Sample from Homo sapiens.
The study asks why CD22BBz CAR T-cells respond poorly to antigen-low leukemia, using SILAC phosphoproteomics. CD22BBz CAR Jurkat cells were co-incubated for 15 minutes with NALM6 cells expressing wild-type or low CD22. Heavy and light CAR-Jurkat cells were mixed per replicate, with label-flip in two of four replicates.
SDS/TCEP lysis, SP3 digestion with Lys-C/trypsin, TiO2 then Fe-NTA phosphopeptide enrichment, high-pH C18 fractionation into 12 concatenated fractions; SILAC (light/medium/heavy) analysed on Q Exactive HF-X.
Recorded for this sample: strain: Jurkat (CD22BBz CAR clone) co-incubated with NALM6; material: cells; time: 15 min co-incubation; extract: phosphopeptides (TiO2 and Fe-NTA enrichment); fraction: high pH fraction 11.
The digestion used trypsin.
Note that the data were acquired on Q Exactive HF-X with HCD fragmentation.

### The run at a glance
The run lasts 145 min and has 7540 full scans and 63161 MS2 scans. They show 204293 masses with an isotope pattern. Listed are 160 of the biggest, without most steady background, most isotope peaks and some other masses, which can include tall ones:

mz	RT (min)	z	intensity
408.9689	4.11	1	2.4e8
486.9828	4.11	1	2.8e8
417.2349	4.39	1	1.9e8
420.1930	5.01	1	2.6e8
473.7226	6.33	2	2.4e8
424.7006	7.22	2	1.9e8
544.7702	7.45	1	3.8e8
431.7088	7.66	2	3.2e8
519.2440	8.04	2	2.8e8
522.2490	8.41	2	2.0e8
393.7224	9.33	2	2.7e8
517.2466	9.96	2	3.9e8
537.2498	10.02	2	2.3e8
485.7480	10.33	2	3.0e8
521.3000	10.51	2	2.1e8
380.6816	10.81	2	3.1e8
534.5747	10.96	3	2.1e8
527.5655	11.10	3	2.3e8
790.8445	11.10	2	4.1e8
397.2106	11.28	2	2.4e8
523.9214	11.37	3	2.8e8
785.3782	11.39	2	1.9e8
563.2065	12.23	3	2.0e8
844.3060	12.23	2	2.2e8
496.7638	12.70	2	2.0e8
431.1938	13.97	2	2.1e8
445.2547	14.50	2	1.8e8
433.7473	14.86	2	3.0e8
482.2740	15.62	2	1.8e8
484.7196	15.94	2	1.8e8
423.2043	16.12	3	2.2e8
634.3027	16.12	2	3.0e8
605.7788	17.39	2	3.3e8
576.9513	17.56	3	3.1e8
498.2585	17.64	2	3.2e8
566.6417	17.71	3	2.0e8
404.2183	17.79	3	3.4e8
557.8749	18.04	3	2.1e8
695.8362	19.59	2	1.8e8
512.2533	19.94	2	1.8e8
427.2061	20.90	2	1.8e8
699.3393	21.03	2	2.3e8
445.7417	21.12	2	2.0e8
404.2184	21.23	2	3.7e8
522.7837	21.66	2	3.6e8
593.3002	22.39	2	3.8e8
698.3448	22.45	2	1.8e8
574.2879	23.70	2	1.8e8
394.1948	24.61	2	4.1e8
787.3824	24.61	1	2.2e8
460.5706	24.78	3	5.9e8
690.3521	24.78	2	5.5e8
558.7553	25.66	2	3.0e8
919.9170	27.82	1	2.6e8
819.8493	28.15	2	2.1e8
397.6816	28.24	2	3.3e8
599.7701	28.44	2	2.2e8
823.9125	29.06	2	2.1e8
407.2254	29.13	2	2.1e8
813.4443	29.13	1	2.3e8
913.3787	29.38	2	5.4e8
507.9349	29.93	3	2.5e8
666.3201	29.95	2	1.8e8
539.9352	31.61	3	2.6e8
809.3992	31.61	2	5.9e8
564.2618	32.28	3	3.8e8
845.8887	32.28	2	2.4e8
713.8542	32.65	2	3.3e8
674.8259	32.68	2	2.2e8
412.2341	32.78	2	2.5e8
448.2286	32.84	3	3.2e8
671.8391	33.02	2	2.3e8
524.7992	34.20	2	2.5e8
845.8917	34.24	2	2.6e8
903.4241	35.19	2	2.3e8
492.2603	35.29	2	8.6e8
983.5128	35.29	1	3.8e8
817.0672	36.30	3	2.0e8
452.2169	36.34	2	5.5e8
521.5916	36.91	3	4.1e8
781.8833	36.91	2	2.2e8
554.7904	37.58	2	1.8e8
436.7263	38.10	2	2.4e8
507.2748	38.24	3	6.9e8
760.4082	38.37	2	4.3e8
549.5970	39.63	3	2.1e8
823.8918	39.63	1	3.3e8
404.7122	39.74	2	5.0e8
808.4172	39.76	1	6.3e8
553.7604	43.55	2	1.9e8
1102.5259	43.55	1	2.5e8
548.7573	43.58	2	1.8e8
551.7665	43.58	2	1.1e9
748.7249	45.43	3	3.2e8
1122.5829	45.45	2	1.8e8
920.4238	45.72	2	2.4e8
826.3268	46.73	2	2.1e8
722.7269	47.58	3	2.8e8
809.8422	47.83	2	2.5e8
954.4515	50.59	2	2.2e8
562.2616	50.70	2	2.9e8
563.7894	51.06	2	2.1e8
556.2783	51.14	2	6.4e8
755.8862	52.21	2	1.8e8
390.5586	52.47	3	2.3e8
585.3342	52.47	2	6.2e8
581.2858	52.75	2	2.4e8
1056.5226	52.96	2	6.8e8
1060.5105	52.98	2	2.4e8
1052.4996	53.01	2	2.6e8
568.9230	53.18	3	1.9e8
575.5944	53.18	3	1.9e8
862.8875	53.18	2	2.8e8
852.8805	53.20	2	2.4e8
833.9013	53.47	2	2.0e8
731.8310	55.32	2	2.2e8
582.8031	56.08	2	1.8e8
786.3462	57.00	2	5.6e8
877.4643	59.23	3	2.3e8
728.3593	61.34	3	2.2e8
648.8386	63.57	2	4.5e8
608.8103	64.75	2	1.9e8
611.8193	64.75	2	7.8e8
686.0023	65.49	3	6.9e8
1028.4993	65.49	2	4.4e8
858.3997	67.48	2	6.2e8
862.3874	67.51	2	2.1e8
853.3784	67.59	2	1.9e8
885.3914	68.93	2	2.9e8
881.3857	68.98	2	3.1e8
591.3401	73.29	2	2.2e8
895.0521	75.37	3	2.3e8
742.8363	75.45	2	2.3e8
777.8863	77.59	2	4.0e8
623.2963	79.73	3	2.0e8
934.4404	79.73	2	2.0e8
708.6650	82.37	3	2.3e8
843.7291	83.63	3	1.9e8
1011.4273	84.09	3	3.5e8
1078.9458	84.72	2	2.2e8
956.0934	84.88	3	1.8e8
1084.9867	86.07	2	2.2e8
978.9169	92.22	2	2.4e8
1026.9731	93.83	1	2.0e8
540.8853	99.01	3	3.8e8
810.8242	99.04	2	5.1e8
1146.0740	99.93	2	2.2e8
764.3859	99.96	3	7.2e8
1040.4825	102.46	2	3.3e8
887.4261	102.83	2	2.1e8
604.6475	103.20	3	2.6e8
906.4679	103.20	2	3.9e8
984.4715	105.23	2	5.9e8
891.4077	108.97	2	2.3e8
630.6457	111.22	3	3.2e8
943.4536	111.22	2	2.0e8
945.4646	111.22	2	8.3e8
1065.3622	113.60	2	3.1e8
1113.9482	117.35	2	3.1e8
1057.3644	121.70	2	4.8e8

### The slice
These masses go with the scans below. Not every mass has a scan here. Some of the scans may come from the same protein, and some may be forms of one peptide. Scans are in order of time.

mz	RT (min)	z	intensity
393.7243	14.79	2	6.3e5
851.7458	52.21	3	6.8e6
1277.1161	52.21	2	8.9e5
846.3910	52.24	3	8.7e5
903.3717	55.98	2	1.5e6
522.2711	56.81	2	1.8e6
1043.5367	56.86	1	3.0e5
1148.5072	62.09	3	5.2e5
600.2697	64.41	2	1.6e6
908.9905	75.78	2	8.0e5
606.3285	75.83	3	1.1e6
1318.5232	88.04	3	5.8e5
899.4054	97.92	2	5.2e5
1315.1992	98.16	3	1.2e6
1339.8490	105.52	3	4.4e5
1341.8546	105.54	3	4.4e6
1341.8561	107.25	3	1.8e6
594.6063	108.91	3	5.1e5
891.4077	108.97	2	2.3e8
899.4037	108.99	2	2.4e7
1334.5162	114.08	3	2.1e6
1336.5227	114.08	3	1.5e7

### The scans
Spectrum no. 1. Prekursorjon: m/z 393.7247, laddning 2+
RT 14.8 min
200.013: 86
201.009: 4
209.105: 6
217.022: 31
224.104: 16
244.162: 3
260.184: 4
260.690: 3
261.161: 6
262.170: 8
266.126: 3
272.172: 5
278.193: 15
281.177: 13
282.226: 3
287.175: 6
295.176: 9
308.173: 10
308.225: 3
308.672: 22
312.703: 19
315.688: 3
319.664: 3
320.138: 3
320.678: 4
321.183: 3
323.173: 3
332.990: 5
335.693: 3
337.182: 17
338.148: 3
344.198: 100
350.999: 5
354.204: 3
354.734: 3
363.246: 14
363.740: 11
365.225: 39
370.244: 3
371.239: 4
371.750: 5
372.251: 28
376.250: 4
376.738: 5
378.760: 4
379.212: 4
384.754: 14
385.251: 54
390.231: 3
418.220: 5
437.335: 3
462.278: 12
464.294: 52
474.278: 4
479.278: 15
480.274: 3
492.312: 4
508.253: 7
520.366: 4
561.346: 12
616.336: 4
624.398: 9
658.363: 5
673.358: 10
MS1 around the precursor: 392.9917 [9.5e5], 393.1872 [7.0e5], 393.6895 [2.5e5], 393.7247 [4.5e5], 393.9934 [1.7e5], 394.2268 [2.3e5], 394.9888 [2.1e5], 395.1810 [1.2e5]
Proposed peptide: LGHAEQK(+4.03)
Confidence in the match: leaning, 75%
From: Protein RCC2 (RCC2, Q9P258), if the peptide is right
Peaks accounted for: 308.672 is y5++; 337.182 is y6++; 479.278 is y4; 308.173 is b3; 673.358 is y6; 262.170 is y2-NH3; 508.253 is b5; 616.336 is y5; 379.212 is b4; 390.231 is y3-H2O

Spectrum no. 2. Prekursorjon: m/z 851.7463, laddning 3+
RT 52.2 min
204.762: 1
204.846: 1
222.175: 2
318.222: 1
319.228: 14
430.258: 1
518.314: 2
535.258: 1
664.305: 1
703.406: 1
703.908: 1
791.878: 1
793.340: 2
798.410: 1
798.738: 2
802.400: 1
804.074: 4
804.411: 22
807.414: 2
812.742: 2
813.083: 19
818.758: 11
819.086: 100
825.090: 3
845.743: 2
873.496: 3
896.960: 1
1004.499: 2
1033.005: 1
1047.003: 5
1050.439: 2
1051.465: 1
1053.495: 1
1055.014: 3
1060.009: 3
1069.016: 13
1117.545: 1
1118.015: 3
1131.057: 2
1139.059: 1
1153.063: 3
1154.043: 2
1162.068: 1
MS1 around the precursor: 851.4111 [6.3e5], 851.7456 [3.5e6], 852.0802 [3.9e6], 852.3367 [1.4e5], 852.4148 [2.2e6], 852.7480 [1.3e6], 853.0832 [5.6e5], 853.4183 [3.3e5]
Proposed peptide: R(+6.02)NEEEES(+79.97)TSQIER(+6.02)PLSQEPAK(+4.03)
Confidence in the match: tentative, 45%
Other candidates: R(+6.02)NEEEESTS(+79.97)QIER(+6.02)PLSQEPAK(+4.03) (tentative, 40%); R(+6.02)NEEEEST(+79.97)SQIER(+6.02)PLSQEPAK(+4.03) (doubtful, 15%)
From: RNA-binding protein 34 (RBM34, P42696)
Peaks accounted for (first sequence): 819.086 is precursor-H3PO4+++; 319.228 is y3; 1069.016 is b18-H3PO4++; 1153.063 is b20-H3PO4++; 1118.015 is b18++; 873.496 is y8; 1050.439 is b9-H3PO4; 793.340 is b6; 518.314 is y9++; 845.743 is precursor-H2O+++; 1004.499 is b17-H3PO4++; 222.175 is y2; 791.878 is b13-H3PO4++; 703.908 is y12++ isotope; 703.406 is y12++; 664.305 is b5; 1117.545 is b19-H3PO4++; 535.258 is b4; 430.258 is y4-H2O; 1053.495 is b17++; 896.960 is b15-H3PO4++

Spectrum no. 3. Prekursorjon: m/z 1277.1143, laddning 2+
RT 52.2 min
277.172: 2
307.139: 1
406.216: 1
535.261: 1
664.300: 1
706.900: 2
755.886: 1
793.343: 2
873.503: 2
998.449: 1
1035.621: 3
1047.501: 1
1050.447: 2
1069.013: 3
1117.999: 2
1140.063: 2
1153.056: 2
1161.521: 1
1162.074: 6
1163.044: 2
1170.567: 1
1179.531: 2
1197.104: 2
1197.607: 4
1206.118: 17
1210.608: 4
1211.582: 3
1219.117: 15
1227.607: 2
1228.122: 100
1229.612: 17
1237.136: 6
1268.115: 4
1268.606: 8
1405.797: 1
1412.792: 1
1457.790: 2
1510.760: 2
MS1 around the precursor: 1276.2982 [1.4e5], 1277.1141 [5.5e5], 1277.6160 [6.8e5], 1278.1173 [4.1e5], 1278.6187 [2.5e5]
Proposed peptide: R(+6.02)NEEEES(+79.97)TSQIER(+6.02)PLSQEPAK(+4.03)
Confidence in the match: tentative, 45%
Other candidates: R(+6.02)NEEEESTS(+79.97)QIER(+6.02)PLSQEPAK(+4.03) (doubtful, 35%); R(+6.02)NEEEEST(+79.97)SQIER(+6.02)PLSQEPAK(+4.03) (doubtful, 15%)
From: RNA-binding protein 34 (RBM34, P42696)
Peaks accounted for (first sequence): 1228.122 is precursor-H3PO4++; 1268.606 is precursor-NH3++; 1268.115 is precursor-H2O++; 1069.013 is b18-H3PO4++; 1035.621 is y9; 1117.999 is b18++; 873.503 is y8; 1050.447 is b9-H3PO4; 793.343 is b6; 1153.056 is b20-H3PO4++; 277.172 is b2; 664.300 is b5; 406.216 is b3; 535.261 is b4; 1405.797 is y12

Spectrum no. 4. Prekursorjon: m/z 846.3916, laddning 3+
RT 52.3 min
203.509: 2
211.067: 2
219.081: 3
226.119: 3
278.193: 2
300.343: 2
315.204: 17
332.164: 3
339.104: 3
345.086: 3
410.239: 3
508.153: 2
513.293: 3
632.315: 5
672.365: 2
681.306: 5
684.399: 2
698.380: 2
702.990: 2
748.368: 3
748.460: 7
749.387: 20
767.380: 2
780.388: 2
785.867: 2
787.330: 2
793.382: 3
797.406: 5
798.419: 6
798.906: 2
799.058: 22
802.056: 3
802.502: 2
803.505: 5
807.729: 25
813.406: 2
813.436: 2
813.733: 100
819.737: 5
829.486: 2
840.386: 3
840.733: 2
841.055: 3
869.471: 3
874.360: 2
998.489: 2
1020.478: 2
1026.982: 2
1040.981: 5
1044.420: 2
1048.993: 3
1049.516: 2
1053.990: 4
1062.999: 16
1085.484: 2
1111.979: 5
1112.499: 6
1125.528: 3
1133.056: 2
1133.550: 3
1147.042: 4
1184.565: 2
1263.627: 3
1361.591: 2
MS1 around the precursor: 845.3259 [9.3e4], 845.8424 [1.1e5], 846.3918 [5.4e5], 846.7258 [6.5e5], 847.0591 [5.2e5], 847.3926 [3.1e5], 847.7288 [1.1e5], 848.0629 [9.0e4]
Proposed peptide: RNEEEESTS(+79.97)QIERPLSQEPAK
Confidence in the match: leaning, 65%
Other candidates: RNEEEEST(+79.97)SQIERPLSQEPAK (doubtful, 20%)
From: RNA-binding protein 34 (RBM34, P42696)
Peaks accounted for (first sequence): 813.733 is precursor-H3PO4+++; 315.204 is y3; 1062.999 is b18-H3PO4++; 1111.979 is b18++; 1147.042 is b20-H3PO4++; 513.293 is y9++; 869.471 is y8; 840.386 is precursor-H2O+++; 1020.478 is y18-H3PO4++; 785.867 is b13-H3PO4++; 698.380 is y12++; 998.489 is b17-H3PO4++; 874.360 is b7; 787.330 is b6; 1044.420 is b9-H3PO4

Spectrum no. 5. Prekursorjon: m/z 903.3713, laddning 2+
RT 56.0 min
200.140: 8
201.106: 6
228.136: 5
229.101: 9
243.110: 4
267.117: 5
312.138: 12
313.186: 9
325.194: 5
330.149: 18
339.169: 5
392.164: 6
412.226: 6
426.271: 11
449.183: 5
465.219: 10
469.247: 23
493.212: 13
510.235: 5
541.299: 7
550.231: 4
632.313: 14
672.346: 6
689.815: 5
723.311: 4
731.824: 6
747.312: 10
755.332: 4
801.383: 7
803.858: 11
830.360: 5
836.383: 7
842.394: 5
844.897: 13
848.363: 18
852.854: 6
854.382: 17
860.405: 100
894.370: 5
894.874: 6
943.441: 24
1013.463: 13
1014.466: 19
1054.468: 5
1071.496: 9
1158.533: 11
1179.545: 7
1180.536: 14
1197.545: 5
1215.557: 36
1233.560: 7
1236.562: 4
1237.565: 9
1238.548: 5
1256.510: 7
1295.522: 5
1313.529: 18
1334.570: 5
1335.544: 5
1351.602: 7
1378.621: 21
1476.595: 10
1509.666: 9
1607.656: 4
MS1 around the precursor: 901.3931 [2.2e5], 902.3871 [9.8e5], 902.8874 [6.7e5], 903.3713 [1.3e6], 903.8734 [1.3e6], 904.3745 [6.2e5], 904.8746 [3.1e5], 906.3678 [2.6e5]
Proposed peptide: TPMYGSQT(+79.97)PMYGSGSR(+6.02)
Confidence in the match: confident, 98%
From: Transcription elongation factor SPT5 (SUPT5H, O00267)
Peaks accounted for: 860.405 is y8; 1215.557 is y12-H3PO4; 943.441 is y9-H3PO4; 469.247 is y5; 1378.621 is y13-H3PO4; 330.149 is b3; 1313.529 is y12; 848.363 is b8-H3PO4; 854.382 is precursor-H3PO4++; 632.313 is y6; 493.212 is b4; 312.138 is b3-H2O; 803.858 is y15-H3PO4++; 1158.533 is y11-H3PO4; 465.219 is a4; 1476.595 is y13; 747.312 is b7-H2O; 229.101 is internal PM; 1509.666 is y14-H3PO4; 1071.496 is y10-H3PO4; 1256.510 is y11; 392.164 is internal PMY; 412.226 is y4; 894.874 is precursor-H2O++ isotope; 852.854 is y15++; 201.106 is internal PM-CO; 842.394 is y8-H2O; 325.194 is y3; 449.183 is internal PMYG; 1295.522 is y12-H2O; 689.815 is y13-H3PO4++; 894.370 is precursor-H2O++; 550.231 is b5; 755.332 is y14-H3PO4++

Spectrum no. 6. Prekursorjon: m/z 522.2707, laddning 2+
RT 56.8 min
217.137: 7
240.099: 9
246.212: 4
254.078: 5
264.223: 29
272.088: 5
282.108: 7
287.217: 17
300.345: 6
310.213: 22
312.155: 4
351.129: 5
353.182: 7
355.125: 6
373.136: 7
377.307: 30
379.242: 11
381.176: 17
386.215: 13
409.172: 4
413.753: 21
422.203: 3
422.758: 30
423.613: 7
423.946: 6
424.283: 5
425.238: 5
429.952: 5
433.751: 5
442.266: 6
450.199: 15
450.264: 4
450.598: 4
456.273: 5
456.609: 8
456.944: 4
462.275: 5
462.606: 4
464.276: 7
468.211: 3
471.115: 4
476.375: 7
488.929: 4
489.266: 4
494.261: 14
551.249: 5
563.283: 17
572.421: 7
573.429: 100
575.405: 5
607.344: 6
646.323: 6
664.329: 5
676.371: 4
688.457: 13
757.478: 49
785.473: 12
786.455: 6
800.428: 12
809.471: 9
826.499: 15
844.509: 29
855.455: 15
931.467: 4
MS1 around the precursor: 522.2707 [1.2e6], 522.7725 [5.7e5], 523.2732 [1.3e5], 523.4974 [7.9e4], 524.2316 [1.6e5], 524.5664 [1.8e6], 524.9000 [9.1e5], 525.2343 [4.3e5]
Proposed peptide: TSS(+79.97)DPVLLK(+4.03)
Confidence in the match: confident, 99%
From: SH2 domain-containing protein 3A (SH2D3A, Q9BRG2)
Peaks accounted for: 573.429 is y5; 757.478 is y7-H3PO4; 377.307 is y3; 422.758 is y8-H3PO4++; 264.223 is y2; 844.509 is y8-H3PO4; 310.213 is internal PVL; 287.217 is y5++; 855.455 is y7; 688.457 is y6; 379.242 is y7-H3PO4++; 476.375 is y4; 373.136 is b4-H3PO4; 425.238 is internal DPVL; 246.212 is y2-H2O; 312.155 is internal DPV; 471.115 is b4

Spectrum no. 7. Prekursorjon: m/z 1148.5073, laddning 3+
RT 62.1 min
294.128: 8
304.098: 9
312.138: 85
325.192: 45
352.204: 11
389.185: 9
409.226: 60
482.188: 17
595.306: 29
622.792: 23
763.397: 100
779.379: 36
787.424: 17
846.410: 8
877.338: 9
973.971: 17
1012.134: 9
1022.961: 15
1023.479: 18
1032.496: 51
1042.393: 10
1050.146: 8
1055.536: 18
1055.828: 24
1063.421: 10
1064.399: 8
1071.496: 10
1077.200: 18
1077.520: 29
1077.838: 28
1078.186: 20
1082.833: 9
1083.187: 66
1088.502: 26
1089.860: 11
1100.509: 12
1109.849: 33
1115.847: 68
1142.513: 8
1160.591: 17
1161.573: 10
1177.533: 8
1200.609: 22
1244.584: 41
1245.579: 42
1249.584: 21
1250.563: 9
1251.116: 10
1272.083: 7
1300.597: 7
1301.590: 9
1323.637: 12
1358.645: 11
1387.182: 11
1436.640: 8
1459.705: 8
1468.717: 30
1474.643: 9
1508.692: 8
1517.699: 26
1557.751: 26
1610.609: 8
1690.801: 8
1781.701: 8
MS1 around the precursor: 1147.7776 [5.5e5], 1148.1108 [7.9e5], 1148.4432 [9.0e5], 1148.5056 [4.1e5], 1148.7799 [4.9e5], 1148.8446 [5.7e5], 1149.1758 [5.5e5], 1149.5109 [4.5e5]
Proposed peptide: T(+79.97)PMYGSQTPLQDGS(+79.97)R(+6.02)TPHYGSQTPLHDGSR(+6.02)
Confidence in the match: tentative, 45%
Other candidates: T(+79.97)PMYGSQTPLQDGSR(+6.02)T(+79.97)PHYGSQTPLHDGSR(+6.02) (tentative, 45%)
From: Transcription elongation factor SPT5 (SUPT5H, O00267)
Peaks accounted for (first sequence): 312.138 is b3-H3PO4; 1115.847 is precursor-H3PO4+++; 325.192 is y3; 779.379 is y14++; 1468.717 is y27-H3PO4++; 1557.751 is y14; 1517.699 is y27++; 1249.584 is y22++; 1323.637 is y12; 1387.182 is y26-H3PO4++; 1251.116 is y23-H3PO4++; 1012.134 is y27+++; 1301.590 is b12-H3PO4; 1508.692 is y27-H2O++

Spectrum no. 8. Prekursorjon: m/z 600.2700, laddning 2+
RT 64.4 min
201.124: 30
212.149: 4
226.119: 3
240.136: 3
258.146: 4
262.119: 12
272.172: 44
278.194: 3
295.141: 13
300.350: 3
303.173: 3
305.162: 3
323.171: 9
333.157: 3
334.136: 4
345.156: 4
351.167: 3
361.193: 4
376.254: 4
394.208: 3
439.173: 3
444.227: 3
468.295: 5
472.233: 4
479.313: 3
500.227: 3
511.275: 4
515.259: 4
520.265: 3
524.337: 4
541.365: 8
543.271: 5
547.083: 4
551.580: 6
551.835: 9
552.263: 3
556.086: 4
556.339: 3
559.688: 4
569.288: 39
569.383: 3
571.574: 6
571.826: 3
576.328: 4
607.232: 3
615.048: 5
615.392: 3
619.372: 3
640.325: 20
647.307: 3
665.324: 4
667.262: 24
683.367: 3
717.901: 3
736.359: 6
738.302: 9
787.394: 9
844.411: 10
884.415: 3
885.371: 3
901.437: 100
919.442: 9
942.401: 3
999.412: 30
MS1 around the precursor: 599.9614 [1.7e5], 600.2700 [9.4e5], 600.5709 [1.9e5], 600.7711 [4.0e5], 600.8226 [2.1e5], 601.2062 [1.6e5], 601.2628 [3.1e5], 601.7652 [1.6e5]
Proposed peptide: TVGGFAPMS(+79.97)PR
Confidence in the match: confident, 99%
From: Transcription elongation factor SPT5 (SUPT5H, O00267)
Peaks accounted for: 901.437 is y9-H3PO4; 272.172 is y2; 569.288 is y5-H3PO4; 999.412 is y9; 201.124 is b2; 667.262 is y5; 640.325 is y6-H3PO4; 262.119 is internal GGF; 844.411 is y8-H3PO4; 787.394 is y7-H3PO4; 738.302 is y6; 472.233 is y4-H3PO4; 334.136 is y5++; 258.146 is b3; 515.259 is b6-H2O; 942.401 is y8; 439.173 is y3; 885.371 is y7; 333.157 is internal GGFA; 240.136 is b3-H2O; 444.227 is b5-H2O

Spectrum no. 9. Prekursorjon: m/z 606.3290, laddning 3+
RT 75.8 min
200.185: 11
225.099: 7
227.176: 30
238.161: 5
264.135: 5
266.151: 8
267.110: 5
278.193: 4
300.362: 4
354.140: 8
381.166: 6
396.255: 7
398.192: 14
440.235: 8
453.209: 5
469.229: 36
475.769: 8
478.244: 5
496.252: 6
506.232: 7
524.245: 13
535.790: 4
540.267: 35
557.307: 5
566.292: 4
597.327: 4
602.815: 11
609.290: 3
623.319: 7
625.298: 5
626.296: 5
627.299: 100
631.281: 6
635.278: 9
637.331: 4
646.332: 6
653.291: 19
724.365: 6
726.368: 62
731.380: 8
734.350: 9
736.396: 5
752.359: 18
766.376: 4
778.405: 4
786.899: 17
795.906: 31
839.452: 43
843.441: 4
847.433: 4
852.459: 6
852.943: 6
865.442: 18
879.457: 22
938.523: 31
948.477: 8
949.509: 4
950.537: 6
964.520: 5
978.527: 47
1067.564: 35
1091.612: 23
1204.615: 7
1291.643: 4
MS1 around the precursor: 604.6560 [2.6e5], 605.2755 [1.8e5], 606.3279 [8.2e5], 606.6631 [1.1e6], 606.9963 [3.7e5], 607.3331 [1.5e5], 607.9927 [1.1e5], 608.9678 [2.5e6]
Proposed peptide: LIEGLSHEVIVSAAC(+57.02)GR(+6.02)
Confidence in the match: confident, 99%
From: Protein RCC2 (RCC2, Q9P258)
Peaks accounted for: 627.299 is y6; 726.368 is y7; 978.527 is b9; 839.452 is y8; 469.229 is y4; 540.267 is y5; 1067.564 is y10; 938.523 is y9; 795.906 is y15++; 227.176 is b2; 1091.612 is b10; 879.457 is b8; 786.899 is y15-H2O++; 398.192 is y3; 602.815 is y11++; 731.380 is y14++; 354.140 is internal SHE; 440.235 is b8++; 1204.615 is y11; 225.099 is internal SH; 381.166 is y3-NH3; 646.332 is y12++; 950.537 is a9; 267.110 is internal HE; 453.209 is internal SHEV; 238.161 is y2; 637.331 is y12-H2O++; 843.441 is y16-H2O++; 609.290 is y6-H2O

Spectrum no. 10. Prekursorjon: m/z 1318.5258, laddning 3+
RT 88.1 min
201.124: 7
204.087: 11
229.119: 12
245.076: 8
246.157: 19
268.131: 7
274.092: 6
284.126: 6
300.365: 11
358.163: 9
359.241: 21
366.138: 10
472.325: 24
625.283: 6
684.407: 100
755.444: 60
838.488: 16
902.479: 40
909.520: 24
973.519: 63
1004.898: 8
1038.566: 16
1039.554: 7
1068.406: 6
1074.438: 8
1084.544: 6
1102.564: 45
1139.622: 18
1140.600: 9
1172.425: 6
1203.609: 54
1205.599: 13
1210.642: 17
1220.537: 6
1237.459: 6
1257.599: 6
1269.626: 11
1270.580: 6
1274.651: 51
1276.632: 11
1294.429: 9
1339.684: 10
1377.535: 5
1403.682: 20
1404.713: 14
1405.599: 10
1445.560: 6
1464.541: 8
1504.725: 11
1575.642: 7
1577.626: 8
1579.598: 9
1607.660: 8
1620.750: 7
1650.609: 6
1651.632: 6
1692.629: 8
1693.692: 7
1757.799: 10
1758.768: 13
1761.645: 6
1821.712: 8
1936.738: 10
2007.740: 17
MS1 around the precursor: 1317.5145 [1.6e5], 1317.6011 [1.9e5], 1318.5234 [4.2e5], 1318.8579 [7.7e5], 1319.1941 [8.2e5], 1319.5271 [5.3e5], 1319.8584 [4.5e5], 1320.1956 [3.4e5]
Proposed peptide: IDEPSTPYHSM(+15.99)MGDDEDAC(+57.02)S(+79.97)DTEATEAM(+15.99)APDILAR
Confidence in the match: tentative, 55%
Other candidates: IDEPSTPYHSMM(+15.99)GDDEDAC(+57.02)S(+79.97)DTEATEAM(+15.99)APDILAR (tentative, 40%)
From: Protein phosphatase inhibitor 2 (PPP1R2, P41236)
Peaks accounted for (first sequence): 684.407 is y6; 973.519 is y9; 755.444 is y7; 1203.609 is y11; 1274.651 is y12; 1102.564 is y10; 902.479 is y8; 472.325 is y4; 909.520 is y9-CH4SO; 359.241 is y3; 1403.682 is y13; 246.157 is y2; 1210.642 is y12-CH4SO; 2007.740 is b18; 1038.566 is y10-CH4SO; 229.119 is b2; 1504.725 is y14; 1936.738 is b17; 1339.684 is y13-CH4SO; 1405.599 is b12; 358.163 is b3; 1577.626 is b14; 1821.712 is b16; 245.076 is internal DE; 201.124 is a2; 1257.599 is y12-NH3; 625.283 is b6-H2O; 284.126 is internal APD; 1084.544 is y10-H2O; 1237.459 is y22-H2O++; 1377.535 is b25-H3PO4++

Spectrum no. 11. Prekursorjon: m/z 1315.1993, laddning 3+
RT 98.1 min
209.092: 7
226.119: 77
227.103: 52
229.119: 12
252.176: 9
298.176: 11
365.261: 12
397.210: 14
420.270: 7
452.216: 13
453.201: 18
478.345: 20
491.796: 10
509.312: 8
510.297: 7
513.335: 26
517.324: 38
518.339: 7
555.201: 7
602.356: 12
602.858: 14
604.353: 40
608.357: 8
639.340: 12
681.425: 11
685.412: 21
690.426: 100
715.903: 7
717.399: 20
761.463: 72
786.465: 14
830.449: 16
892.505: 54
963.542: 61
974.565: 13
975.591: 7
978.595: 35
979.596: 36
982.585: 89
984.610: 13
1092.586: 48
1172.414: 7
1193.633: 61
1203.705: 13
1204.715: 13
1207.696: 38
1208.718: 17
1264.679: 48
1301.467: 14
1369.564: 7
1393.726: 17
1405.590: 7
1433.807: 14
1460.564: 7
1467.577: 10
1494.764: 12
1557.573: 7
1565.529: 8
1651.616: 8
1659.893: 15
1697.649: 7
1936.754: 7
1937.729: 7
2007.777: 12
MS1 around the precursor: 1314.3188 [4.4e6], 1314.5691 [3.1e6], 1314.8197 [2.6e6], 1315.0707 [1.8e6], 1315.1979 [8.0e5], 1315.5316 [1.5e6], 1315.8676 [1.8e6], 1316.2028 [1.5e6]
Proposed peptide: IDEPST(+79.97)PYHSM(+15.99)MGDDEDAC(+57.02)SDTEATEAMAPDILAR(+6.02)
Confidence in the match: doubtful, 20%
Other candidates: IDEPSTPYHSM(+15.99)MGDDEDAC(+57.02)S(+79.97)DTEATEAMAPDILAR(+6.02) (doubtful, 20%); IDEPS(+79.97)TPYHSM(+15.99)MGDDEDAC(+57.02)SDTEATEAMAPDILAR(+6.02) (doubtful, 20%); IDEPSTPYHSMM(+15.99)GDDEDAC(+57.02)S(+79.97)DTEATEAMAPDILAR(+6.02) (doubtful, 15%)
From: Protein phosphatase inhibitor 2 (PPP1R2, P41236), if the peptide is right
Peaks accounted for (first sequence): 690.426 is y6; 761.463 is y7; 963.542 is y9; 1193.633 is y11; 892.505 is y8; 1264.679 is y12; 1092.586 is y10; 478.345 is y4; 1393.726 is y13; 397.210 is internal APDI; 1494.764 is y14; 229.119 is b2; 365.261 is y3; 252.176 is y2; 510.297 is internal PDILA

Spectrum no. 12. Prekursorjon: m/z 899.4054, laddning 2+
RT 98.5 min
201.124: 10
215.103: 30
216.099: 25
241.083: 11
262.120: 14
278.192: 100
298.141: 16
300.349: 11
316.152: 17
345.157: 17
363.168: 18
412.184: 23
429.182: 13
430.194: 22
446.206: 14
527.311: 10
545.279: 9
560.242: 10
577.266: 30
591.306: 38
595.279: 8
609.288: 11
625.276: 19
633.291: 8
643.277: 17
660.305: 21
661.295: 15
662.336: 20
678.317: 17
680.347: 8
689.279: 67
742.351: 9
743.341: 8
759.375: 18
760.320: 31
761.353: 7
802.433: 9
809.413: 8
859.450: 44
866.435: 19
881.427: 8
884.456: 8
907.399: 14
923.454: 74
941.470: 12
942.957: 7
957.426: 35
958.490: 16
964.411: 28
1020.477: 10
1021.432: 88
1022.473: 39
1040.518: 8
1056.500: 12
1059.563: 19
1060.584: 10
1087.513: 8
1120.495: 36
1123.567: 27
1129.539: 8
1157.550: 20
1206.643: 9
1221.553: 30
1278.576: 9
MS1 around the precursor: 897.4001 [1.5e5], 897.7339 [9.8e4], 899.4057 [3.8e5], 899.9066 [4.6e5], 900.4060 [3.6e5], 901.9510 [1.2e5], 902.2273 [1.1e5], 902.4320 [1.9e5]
Proposed peptide: DVTNFTVGGFAPM(+15.99)S(+79.97)PR(+6.02)
Confidence in the match: confident, 99%
From: Transcription elongation factor SPT5 (SUPT5H, O00267)
Peaks accounted for: 278.192 is y2; 1021.432 is y9; 923.454 is y9-H3PO4; 689.279 is y5; 591.306 is y5-H3PO4; 1120.495 is y10; 760.320 is y6; 1221.553 is y11; 577.266 is b5; 215.103 is b2; 964.411 is y8; 1123.567 is y11-H3PO4; 216.099 is internal TN; 412.184 is b4-H2O; 430.194 is b4; 660.305 is b6-H2O; 662.336 is y6-H3PO4; 1157.550 is y11-CH4SO; 866.435 is y8-H3PO4; 759.375 is b7-H2O; 363.168 is internal TNF; 345.157 is internal TNF-H2O; 316.152 is b3; 678.317 is b6; 298.141 is b3-H2O; 661.295 is b6-NH3; 907.399 is y7; 262.120 is internal NF; 1056.500 is y10-CH4SO; 1020.477 is b10-H2O; 201.124 is internal VT; 560.242 is b5-NH3; 809.413 is y7-H3PO4

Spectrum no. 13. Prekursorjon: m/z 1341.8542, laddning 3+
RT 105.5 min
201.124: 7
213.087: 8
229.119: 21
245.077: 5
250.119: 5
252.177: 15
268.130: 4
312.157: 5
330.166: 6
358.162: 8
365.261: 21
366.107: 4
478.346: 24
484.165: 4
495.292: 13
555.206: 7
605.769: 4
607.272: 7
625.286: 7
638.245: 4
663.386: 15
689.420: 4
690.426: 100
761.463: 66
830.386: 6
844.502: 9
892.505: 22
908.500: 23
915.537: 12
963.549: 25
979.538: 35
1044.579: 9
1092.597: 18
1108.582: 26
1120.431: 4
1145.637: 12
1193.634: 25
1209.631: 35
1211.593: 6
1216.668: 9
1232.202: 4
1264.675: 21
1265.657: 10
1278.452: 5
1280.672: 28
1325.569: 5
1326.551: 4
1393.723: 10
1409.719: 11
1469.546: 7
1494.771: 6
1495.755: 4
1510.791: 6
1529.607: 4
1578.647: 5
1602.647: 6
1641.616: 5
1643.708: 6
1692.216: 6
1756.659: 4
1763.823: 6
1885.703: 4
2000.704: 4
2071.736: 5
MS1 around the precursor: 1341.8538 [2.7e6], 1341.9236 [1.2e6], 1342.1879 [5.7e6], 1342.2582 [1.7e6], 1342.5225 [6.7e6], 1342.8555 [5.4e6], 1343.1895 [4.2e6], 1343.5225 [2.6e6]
Proposed peptide: IDEPSTPY(+79.97)HSMMGDDEDAC(+57.02)S(+79.97)DTEATEAM(+15.99)APDILAR(+6.02)
Confidence in the match: doubtful, 30%
Other candidates: IDEPST(+79.97)PYHSMMGDDEDAC(+57.02)S(+79.97)DTEATEAM(+15.99)APDILAR(+6.02) (doubtful, 25%); IDEPS(+79.97)TPYHSMMGDDEDAC(+57.02)S(+79.97)DTEATEAM(+15.99)APDILAR(+6.02) (doubtful, 15%); IDEPSTPY(+79.97)HSMMGDDEDAC(+57.02)SDT(+79.97)EATEAM(+15.99)APDILAR(+6.02) (doubtful, 5%)
From: Protein phosphatase inhibitor 2 (PPP1R2, P41236), if the peptide is right
Peaks accounted for (first sequence): 690.426 is y6; 761.463 is y7; 979.538 is y9; 1209.631 is y11; 1280.672 is y12; 1108.582 is y10; 478.346 is y4; 908.500 is y8; 229.119 is b2; 365.261 is y3; 252.177 is y2; 915.537 is y9-CH4SO; 1409.719 is y13; 1216.668 is y12-CH4SO; 844.502 is y8-CH4SO; 1044.579 is y10-CH4SO; 358.162 is b3; 213.087 is internal PD; 625.286 is b6-H2O; 201.124 is a2; 1469.546 is b12; 330.166 is a3; 1641.616 is b14; 2071.736 is b18; 245.077 is internal DE; 1120.431 is b9; 2000.704 is b17

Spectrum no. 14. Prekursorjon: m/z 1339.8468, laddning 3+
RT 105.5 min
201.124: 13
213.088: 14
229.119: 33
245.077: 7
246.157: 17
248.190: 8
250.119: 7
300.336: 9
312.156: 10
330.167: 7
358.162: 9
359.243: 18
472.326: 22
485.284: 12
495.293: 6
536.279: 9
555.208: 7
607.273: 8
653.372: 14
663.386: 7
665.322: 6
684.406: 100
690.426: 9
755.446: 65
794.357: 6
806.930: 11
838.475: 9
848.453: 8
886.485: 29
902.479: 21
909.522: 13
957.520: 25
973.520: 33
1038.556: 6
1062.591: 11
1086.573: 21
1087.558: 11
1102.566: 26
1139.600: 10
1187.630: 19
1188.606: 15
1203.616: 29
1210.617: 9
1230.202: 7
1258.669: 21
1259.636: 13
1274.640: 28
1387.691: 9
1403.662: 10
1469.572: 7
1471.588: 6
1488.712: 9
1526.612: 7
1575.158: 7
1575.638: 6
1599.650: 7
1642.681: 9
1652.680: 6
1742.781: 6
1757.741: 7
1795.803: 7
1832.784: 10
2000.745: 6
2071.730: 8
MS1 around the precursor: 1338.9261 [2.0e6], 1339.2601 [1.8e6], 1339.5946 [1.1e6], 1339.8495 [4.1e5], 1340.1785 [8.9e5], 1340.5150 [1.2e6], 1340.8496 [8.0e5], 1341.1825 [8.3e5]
Proposed peptide: IDEPST(+79.97)PYHSM(+15.99)MGDDEDAC(+57.02)S(+79.97)DTEATEAMAPDILAR
Confidence in the match: doubtful, 20%
Other candidates: IDEPST(+79.97)PYHSMM(+15.99)GDDEDAC(+57.02)S(+79.97)DTEATEAMAPDILAR (doubtful, 20%); IDEPST(+79.97)PYHSMMGDDEDAC(+57.02)S(+79.97)DTEATEAM(+15.99)APDILAR (doubtful, 10%); IDEPST(+79.97)PYHS(+79.97)MMGDDEDAC(+57.02)SDTEATEAM(+15.99)APDILAR (doubtful, 5%)
From: Protein phosphatase inhibitor 2 (PPP1R2, P41236), if the peptide is right
Peaks accounted for (first sequence): 684.406 is y6; 755.446 is y7; 229.119 is b2; 886.485 is y8; 957.520 is y9; 472.326 is y4; 1086.573 is y10; 1258.669 is y12; 1187.630 is y11; 359.243 is y3; 246.157 is y2; 213.088 is internal PD; 201.124 is a2; 358.162 is b3; 1387.691 is y13; 330.167 is a3; 245.077 is internal DE

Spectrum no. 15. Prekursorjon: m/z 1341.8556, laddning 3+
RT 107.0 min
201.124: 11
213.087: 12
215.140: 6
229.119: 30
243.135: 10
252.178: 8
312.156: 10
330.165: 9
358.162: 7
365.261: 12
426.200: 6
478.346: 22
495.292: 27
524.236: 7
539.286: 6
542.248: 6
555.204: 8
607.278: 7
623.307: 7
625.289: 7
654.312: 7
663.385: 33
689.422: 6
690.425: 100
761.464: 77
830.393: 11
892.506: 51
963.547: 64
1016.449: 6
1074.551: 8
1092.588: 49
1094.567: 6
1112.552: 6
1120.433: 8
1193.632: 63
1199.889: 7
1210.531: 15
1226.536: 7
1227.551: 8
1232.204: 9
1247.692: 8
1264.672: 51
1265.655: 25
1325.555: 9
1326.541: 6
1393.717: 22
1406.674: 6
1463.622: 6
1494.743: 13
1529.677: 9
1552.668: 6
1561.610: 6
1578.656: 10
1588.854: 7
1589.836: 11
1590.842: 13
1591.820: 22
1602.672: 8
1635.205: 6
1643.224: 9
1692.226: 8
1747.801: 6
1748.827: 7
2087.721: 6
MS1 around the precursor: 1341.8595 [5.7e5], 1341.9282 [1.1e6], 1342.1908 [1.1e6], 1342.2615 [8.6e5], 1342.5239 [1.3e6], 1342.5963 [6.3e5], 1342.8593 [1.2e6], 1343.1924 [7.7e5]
Proposed peptide: IDEPST(+79.97)PYHSMM(+15.99)GDDEDAC(+57.02)S(+79.97)DTEATEAMAPDILAR(+6.02)
Confidence in the match: doubtful, 30%
Other candidates: IDEPST(+79.97)PYHSM(+15.99)MGDDEDAC(+57.02)S(+79.97)DTEATEAMAPDILAR(+6.02) (doubtful, 25%); IDEPST(+79.97)PYHS(+79.97)M(+15.99)MGDDEDAC(+57.02)SDTEATEAMAPDILAR(+6.02) (doubtful, 20%); IDEPSTPYHS(+79.97)M(+15.99)MGDDEDAC(+57.02)S(+79.97)DTEATEAMAPDILAR(+6.02) (doubtful, 5%)
From: Protein phosphatase inhibitor 2 (PPP1R2, P41236), if the peptide is right
Peaks accounted for (first sequence): 690.425 is y6; 761.464 is y7; 963.547 is y9; 1193.632 is y11; 892.506 is y8; 1264.672 is y12; 1092.588 is y10; 229.119 is b2; 478.346 is y4; 1393.717 is y13; 1494.743 is y14; 213.087 is internal PD; 365.261 is y3; 201.124 is a2; 330.165 is a3; 1120.433 is b9; 252.178 is y2; 625.289 is b6-H3PO4; 524.236 is b5-H2O; 358.162 is b3; 2087.721 is b18; 542.248 is b5

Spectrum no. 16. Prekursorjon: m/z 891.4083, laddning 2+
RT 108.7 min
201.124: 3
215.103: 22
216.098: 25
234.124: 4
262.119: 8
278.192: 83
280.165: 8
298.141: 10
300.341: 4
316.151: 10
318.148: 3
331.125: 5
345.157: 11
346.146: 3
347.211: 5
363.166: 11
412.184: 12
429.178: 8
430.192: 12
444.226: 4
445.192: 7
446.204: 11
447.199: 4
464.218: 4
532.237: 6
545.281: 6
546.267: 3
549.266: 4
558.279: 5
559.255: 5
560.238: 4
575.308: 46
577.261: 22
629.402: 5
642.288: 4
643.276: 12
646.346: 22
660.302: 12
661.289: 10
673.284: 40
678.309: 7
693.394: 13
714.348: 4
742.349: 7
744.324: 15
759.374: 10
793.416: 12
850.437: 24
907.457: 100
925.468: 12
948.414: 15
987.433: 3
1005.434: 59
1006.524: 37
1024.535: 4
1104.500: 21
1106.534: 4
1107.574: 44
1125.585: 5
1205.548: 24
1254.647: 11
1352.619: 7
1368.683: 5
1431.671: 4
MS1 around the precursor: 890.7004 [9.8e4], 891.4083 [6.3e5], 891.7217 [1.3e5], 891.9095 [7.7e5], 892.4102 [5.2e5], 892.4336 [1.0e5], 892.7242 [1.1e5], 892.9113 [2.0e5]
Compared with scan 12, the neutral mass is about 15.99 Da lighter. The peaks in common include that scan's b2, b3, b4, b5, b6 and y2. Moved by the same mass: that scan's y5 to 673.284, y6 to 744.324, y8 to 948.414, y9 to 1005.434, y10 to 1104.500.
Proposed peptide: DVTNFTVGGFAPMS(+79.97)PR(+6.02)
Confidence in the match: confident, 99%
From: Transcription elongation factor SPT5 (SUPT5H, O00267)
Peaks accounted for: 907.457 is y9-H3PO4; 278.192 is y2; 1005.434 is y9; 575.308 is y5-H3PO4; 1107.574 is y11-H3PO4; 673.284 is y5; 1006.524 is y10-H3PO4; 216.098 is internal TN; 850.437 is y8-H3PO4; 1205.548 is y11; 215.103 is b2; 577.261 is b5; 646.346 is y6-H3PO4; 1104.500 is y10; 744.324 is y6; 948.414 is y8; 660.302 is b6-H2O; 412.184 is b4-H2O; 430.192 is b4; 793.416 is y7-H3PO4; 1254.647 is y12-H3PO4; 345.157 is internal TNF-H2O; 363.166 is internal TNF; 298.141 is b3-H2O; 661.289 is b6-NH3; 316.151 is b3; 759.374 is b7-H2O; 262.119 is internal NF; 1352.619 is y12; 445.192 is y3; 678.309 is b6; 347.211 is y3-H3PO4; 1368.683 is y13-H3PO4; 559.255 is b5-H2O; 560.238 is b5-NH3; 234.124 is internal NF-CO; 549.266 is a5; 464.218 is internal TNFT; 987.433 is y9-H2O; 201.124 is internal VT

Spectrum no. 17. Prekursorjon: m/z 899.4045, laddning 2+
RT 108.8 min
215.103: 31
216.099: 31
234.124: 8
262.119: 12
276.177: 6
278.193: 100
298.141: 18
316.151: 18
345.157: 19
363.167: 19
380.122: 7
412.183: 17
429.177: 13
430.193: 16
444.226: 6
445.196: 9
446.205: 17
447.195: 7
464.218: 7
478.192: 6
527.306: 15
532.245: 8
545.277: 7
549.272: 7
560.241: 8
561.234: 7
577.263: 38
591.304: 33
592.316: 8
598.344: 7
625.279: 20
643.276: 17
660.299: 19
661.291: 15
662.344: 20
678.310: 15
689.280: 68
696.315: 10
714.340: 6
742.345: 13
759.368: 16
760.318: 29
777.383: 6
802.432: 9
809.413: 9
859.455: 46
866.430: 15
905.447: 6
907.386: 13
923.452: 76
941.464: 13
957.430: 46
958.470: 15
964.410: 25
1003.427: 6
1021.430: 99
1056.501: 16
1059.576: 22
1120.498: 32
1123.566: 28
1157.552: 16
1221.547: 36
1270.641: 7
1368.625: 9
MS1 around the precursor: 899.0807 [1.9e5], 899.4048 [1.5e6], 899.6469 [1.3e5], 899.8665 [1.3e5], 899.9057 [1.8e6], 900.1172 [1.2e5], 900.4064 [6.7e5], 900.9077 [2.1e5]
The same precursor as scan 12, but 10 min later. Recurring here: that scan's y2, y5, y6, y7, y8, y9, y10 and y11.
Proposed peptide: DVTNFTVGGFAPM(+15.99)S(+79.97)PR(+6.02)
Confidence in the match: confident, 99%
From: Transcription elongation factor SPT5 (SUPT5H, O00267)
Peaks accounted for: 278.193 is y2; 1021.430 is y9; 923.452 is y9-H3PO4; 689.280 is y5; 957.430 is y9-CH4SO; 577.263 is b5; 1221.547 is y11; 591.304 is y5-H3PO4; 1120.498 is y10; 215.103 is b2; 216.099 is internal TN; 760.318 is y6; 1123.566 is y11-H3PO4; 964.410 is y8; 625.279 is y5-CH4SO; 662.344 is y6-H3PO4; 660.299 is b6-H2O; 345.157 is internal TNF-H2O; 363.167 is internal TNF; 316.151 is b3; 298.141 is b3-H2O; 412.183 is b4-H2O; 1056.501 is y10-CH4SO; 1157.552 is y11-CH4SO; 430.193 is b4; 759.368 is b7-H2O; 661.291 is b6-NH3; 866.430 is y8-H3PO4; 678.310 is b6; 907.386 is y7; 262.119 is internal NF; 696.315 is y6-CH4SO; 1368.625 is y12; 809.413 is y7-H3PO4; 445.196 is y3; 560.241 is b5-NH3; 234.124 is internal NF-CO; 464.218 is internal TNFT; 1270.641 is y12-H3PO4; 549.272 is a5; 777.383 is b7; 1003.427 is y9-H2O

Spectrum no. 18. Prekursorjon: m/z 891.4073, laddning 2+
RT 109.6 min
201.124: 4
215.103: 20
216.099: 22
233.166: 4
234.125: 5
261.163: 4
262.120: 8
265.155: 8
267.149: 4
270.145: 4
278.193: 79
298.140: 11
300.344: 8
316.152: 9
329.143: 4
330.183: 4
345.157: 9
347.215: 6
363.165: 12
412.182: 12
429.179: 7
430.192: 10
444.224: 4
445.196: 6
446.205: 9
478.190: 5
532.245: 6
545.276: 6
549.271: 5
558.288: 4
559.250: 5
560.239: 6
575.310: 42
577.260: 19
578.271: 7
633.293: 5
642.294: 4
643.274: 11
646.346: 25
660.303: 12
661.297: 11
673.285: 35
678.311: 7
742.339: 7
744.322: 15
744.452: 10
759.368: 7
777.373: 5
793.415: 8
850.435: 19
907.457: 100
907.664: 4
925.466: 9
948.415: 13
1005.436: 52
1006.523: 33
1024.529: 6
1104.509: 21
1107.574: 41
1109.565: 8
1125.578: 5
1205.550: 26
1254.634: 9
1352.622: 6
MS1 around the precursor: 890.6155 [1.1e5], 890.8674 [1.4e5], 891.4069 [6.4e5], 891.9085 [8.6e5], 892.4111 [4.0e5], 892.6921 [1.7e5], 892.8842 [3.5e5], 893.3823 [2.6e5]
Same precursor as scan 16. Recurring here: that scan's y3, y5, y6, y8, y9, y10, y11 and y12.
Proposed peptide: DVTNFTVGGFAPMS(+79.97)PR(+6.02)
Confidence in the match: confident, 99%
From: Transcription elongation factor SPT5 (SUPT5H, O00267)
Peaks accounted for: 907.457 is y9-H3PO4; 278.193 is y2; 1005.436 is y9; 575.310 is y5-H3PO4; 1107.574 is y11-H3PO4; 673.285 is y5; 1006.523 is y10-H3PO4; 1205.550 is y11; 646.346 is y6-H3PO4; 216.099 is internal TN; 1104.509 is y10; 215.103 is b2; 850.435 is y8-H3PO4; 577.260 is b5; 744.322 is y6; 948.415 is y8; 412.182 is b4-H2O; 363.165 is internal TNF; 660.303 is b6-H2O; 298.140 is b3-H2O; 430.192 is b4; 1254.634 is y12-H3PO4; 316.152 is b3; 345.157 is internal TNF-H2O; 262.120 is internal NF; 793.415 is y7-H3PO4; 678.311 is b6; 759.368 is b7-H2O; 445.196 is y3; 560.239 is b5-NH3; 1352.622 is y12; 347.215 is y3-H3PO4; 234.125 is internal NF-CO; 559.250 is b5-H2O; 777.373 is b7; 549.271 is a5; 261.163 is y2-NH3; 201.124 is internal VT

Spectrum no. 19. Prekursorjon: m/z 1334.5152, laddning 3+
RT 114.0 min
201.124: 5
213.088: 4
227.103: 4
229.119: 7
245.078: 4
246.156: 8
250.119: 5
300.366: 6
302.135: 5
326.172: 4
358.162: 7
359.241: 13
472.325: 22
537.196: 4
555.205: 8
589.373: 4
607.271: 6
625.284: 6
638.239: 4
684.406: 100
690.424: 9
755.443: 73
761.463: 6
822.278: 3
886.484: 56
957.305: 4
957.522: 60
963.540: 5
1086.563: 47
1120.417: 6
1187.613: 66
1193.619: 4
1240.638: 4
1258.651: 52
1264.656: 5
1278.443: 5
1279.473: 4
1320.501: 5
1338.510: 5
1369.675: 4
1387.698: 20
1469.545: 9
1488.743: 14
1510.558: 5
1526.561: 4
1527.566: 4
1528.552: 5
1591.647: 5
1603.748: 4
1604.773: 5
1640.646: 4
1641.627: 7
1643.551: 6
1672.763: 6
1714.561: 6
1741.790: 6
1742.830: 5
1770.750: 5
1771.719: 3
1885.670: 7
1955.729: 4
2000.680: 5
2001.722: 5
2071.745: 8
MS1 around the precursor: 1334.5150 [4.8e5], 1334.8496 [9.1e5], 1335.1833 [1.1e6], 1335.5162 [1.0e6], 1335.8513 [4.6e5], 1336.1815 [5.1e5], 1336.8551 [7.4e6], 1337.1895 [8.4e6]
Proposed peptide: IDEPSTPY(+79.97)HSMMGDDEDAC(+57.02)S(+79.97)DTEATEAMAPDILAR
Confidence in the match: tentative, 60%
Other candidates: IDEPST(+79.97)PYHSMMGDDEDAC(+57.02)S(+79.97)DTEATEAMAPDILAR (doubtful, 20%); IDEPS(+79.97)TPYHSMMGDDEDAC(+57.02)S(+79.97)DTEATEAMAPDILAR (doubtful, 20%)
From: Protein phosphatase inhibitor 2 (PPP1R2, P41236)
Peaks accounted for (first sequence): 684.406 is y6; 755.443 is y7; 1187.613 is y11; 957.522 is y9; 886.484 is y8; 1258.651 is y12; 1086.563 is y10; 472.325 is y4; 1387.698 is y13; 1488.743 is y14; 359.241 is y3; 1469.545 is b12; 2071.745 is b18; 246.156 is y2; 358.162 is b3; 229.119 is b2; 1885.670 is b16; 625.284 is b6-H2O; 1338.510 is b11; 1770.750 is y16; 2000.680 is b17; 302.135 is internal TEA; 1320.501 is b11-H2O; 201.124 is a2; 1527.566 is b13 isotope; 227.103 is internal EP; 213.088 is internal PD; 1526.561 is b13; 1369.675 is y13-H2O; 245.078 is internal DE; 326.172 is internal PDI; 1240.638 is y12-H2O

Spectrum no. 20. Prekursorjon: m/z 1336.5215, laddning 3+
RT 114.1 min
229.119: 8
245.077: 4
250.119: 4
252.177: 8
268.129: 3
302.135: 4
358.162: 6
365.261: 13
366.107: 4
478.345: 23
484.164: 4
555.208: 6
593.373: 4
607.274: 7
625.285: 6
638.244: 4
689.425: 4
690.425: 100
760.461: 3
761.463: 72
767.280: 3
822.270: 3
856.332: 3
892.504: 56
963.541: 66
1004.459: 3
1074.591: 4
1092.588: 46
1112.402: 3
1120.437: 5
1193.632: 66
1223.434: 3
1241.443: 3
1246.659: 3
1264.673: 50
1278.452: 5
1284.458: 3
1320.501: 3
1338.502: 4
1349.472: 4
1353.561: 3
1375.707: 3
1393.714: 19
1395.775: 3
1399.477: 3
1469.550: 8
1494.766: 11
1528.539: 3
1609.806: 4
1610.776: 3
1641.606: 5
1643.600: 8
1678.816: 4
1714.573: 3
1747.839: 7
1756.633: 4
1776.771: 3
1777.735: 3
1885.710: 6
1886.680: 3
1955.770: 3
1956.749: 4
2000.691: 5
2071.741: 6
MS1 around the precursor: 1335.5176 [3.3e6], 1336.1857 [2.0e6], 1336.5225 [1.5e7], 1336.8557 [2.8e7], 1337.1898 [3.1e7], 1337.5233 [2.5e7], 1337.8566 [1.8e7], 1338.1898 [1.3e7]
Proposed peptide: IDEPSTPY(+79.97)HSMMGDDEDAC(+57.02)S(+79.97)DTEATEAMAPDILAR(+6.02)
Confidence in the match: fairly confident, 85%
Other candidates: IDEPST(+79.97)PYHSMMGDDEDAC(+57.02)S(+79.97)DTEATEAMAPDILAR(+6.02) (doubtful, 5%); IDEPS(+79.97)TPYHSMMGDDEDAC(+57.02)S(+79.97)DTEATEAMAPDILAR(+6.02) (doubtful, 5%)
From: Protein phosphatase inhibitor 2 (PPP1R2, P41236)
Peaks accounted for (first sequence): 690.425 is y6; 761.463 is y7; 963.541 is y9; 1193.632 is y11; 892.504 is y8; 1264.673 is y12; 1092.588 is y10; 478.345 is y4; 1393.714 is y13; 365.261 is y3; 1494.766 is y14; 1469.550 is b12; 252.177 is y2; 229.119 is b2; 2071.741 is b18; 625.285 is b6-H2O; 358.162 is b3; 1641.606 is b14; 1120.437 is b9; 2000.691 is b17; 1678.816 is y16-H3PO4; 302.135 is internal TEA; 1338.502 is b11; 245.077 is internal DE; 1756.633 is b15; 593.373 is y5; 1375.707 is y13-H2O; 1320.501 is b11-H2O; 1246.659 is y12-H2O; 1776.771 is y16

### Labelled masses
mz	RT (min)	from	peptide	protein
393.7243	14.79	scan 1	LGHAEQK(+4.03) (uncertain)	RCC2, if the peptide is right
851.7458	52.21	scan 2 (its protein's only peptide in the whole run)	R(+6.02)NEEEES(+79.97)TSQIER(+6.02)PLSQEPAK(+4.03) (site uncertain)	RBM34 (rests on one peptide)
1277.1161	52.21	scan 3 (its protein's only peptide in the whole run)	R(+6.02)NEEEES(+79.97)TSQIER(+6.02)PLSQEPAK(+4.03) (site uncertain)	RBM34 (rests on one peptide)
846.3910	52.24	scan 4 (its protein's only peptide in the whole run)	RNEEEESTS(+79.97)QIERPLSQEPAK (site uncertain)	RBM34 (rests on one peptide)
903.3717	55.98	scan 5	TPMYGSQT(+79.97)PMYGSGSR(+6.02)	SUPT5H
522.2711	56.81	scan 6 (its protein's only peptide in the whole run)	TSS(+79.97)DPVLLK(+4.03)	SH2D3A (rests on one peptide)
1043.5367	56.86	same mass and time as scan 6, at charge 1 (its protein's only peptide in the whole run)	TSS(+79.97)DPVLLK(+4.03)	SH2D3A (rests on one peptide)
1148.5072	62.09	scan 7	T(+79.97)PMYGSQTPLQDGS(+79.97)R(+6.02)TPHYGSQTPLHDGSR(+6.02) (site uncertain)	SUPT5H
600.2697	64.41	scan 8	TVGGFAPMS(+79.97)PR	SUPT5H
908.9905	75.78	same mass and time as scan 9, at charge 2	LIEGLSHEVIVSAAC(+57.02)GR(+6.02)	RCC2
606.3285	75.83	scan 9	LIEGLSHEVIVSAAC(+57.02)GR(+6.02)	RCC2
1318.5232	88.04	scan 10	IDEPSTPYHSM(+15.99)MGDDEDAC(+57.02)S(+79.97)DTEATEAM(+15.99)APDILAR (site uncertain)	PPP1R2
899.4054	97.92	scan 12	DVTNFTVGGFAPM(+15.99)S(+79.97)PR(+6.02)	SUPT5H
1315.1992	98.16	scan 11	IDEPST(+79.97)PYHSM(+15.99)MGDDEDAC(+57.02)SDTEATEAMAPDILAR(+6.02) (only a guess)	PPP1R2, if the peptide is right
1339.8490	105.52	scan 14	IDEPST(+79.97)PYHSM(+15.99)MGDDEDAC(+57.02)S(+79.97)DTEATEAMAPDILAR (only a guess)	PPP1R2, if the peptide is right
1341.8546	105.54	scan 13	IDEPSTPY(+79.97)HSMMGDDEDAC(+57.02)S(+79.97)DTEATEAM(+15.99)APDILAR(+6.02) (only a guess)	PPP1R2, if the peptide is right
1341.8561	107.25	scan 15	IDEPST(+79.97)PYHSMM(+15.99)GDDEDAC(+57.02)S(+79.97)DTEATEAMAPDILAR(+6.02) (only a guess)	PPP1R2, if the peptide is right
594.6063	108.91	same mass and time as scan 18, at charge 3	DVTNFTVGGFAPMS(+79.97)PR(+6.02)	SUPT5H
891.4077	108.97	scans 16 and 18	DVTNFTVGGFAPMS(+79.97)PR(+6.02)	SUPT5H
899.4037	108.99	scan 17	DVTNFTVGGFAPM(+15.99)S(+79.97)PR(+6.02)	SUPT5H
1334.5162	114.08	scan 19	IDEPSTPY(+79.97)HSMMGDDEDAC(+57.02)S(+79.97)DTEATEAMAPDILAR (site uncertain)	PPP1R2
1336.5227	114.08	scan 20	IDEPSTPY(+79.97)HSMMGDDEDAC(+57.02)S(+79.97)DTEATEAMAPDILAR(+6.02) (site uncertain)	PPP1R2

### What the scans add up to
- Scans 5, 7, 8, 12, 16, 17 and 18: 4 peptides of Transcription elongation factor SPT5 (SUPT5H, O00267). These scans cover residues 653-668 and 768-813 of its 1087 residues.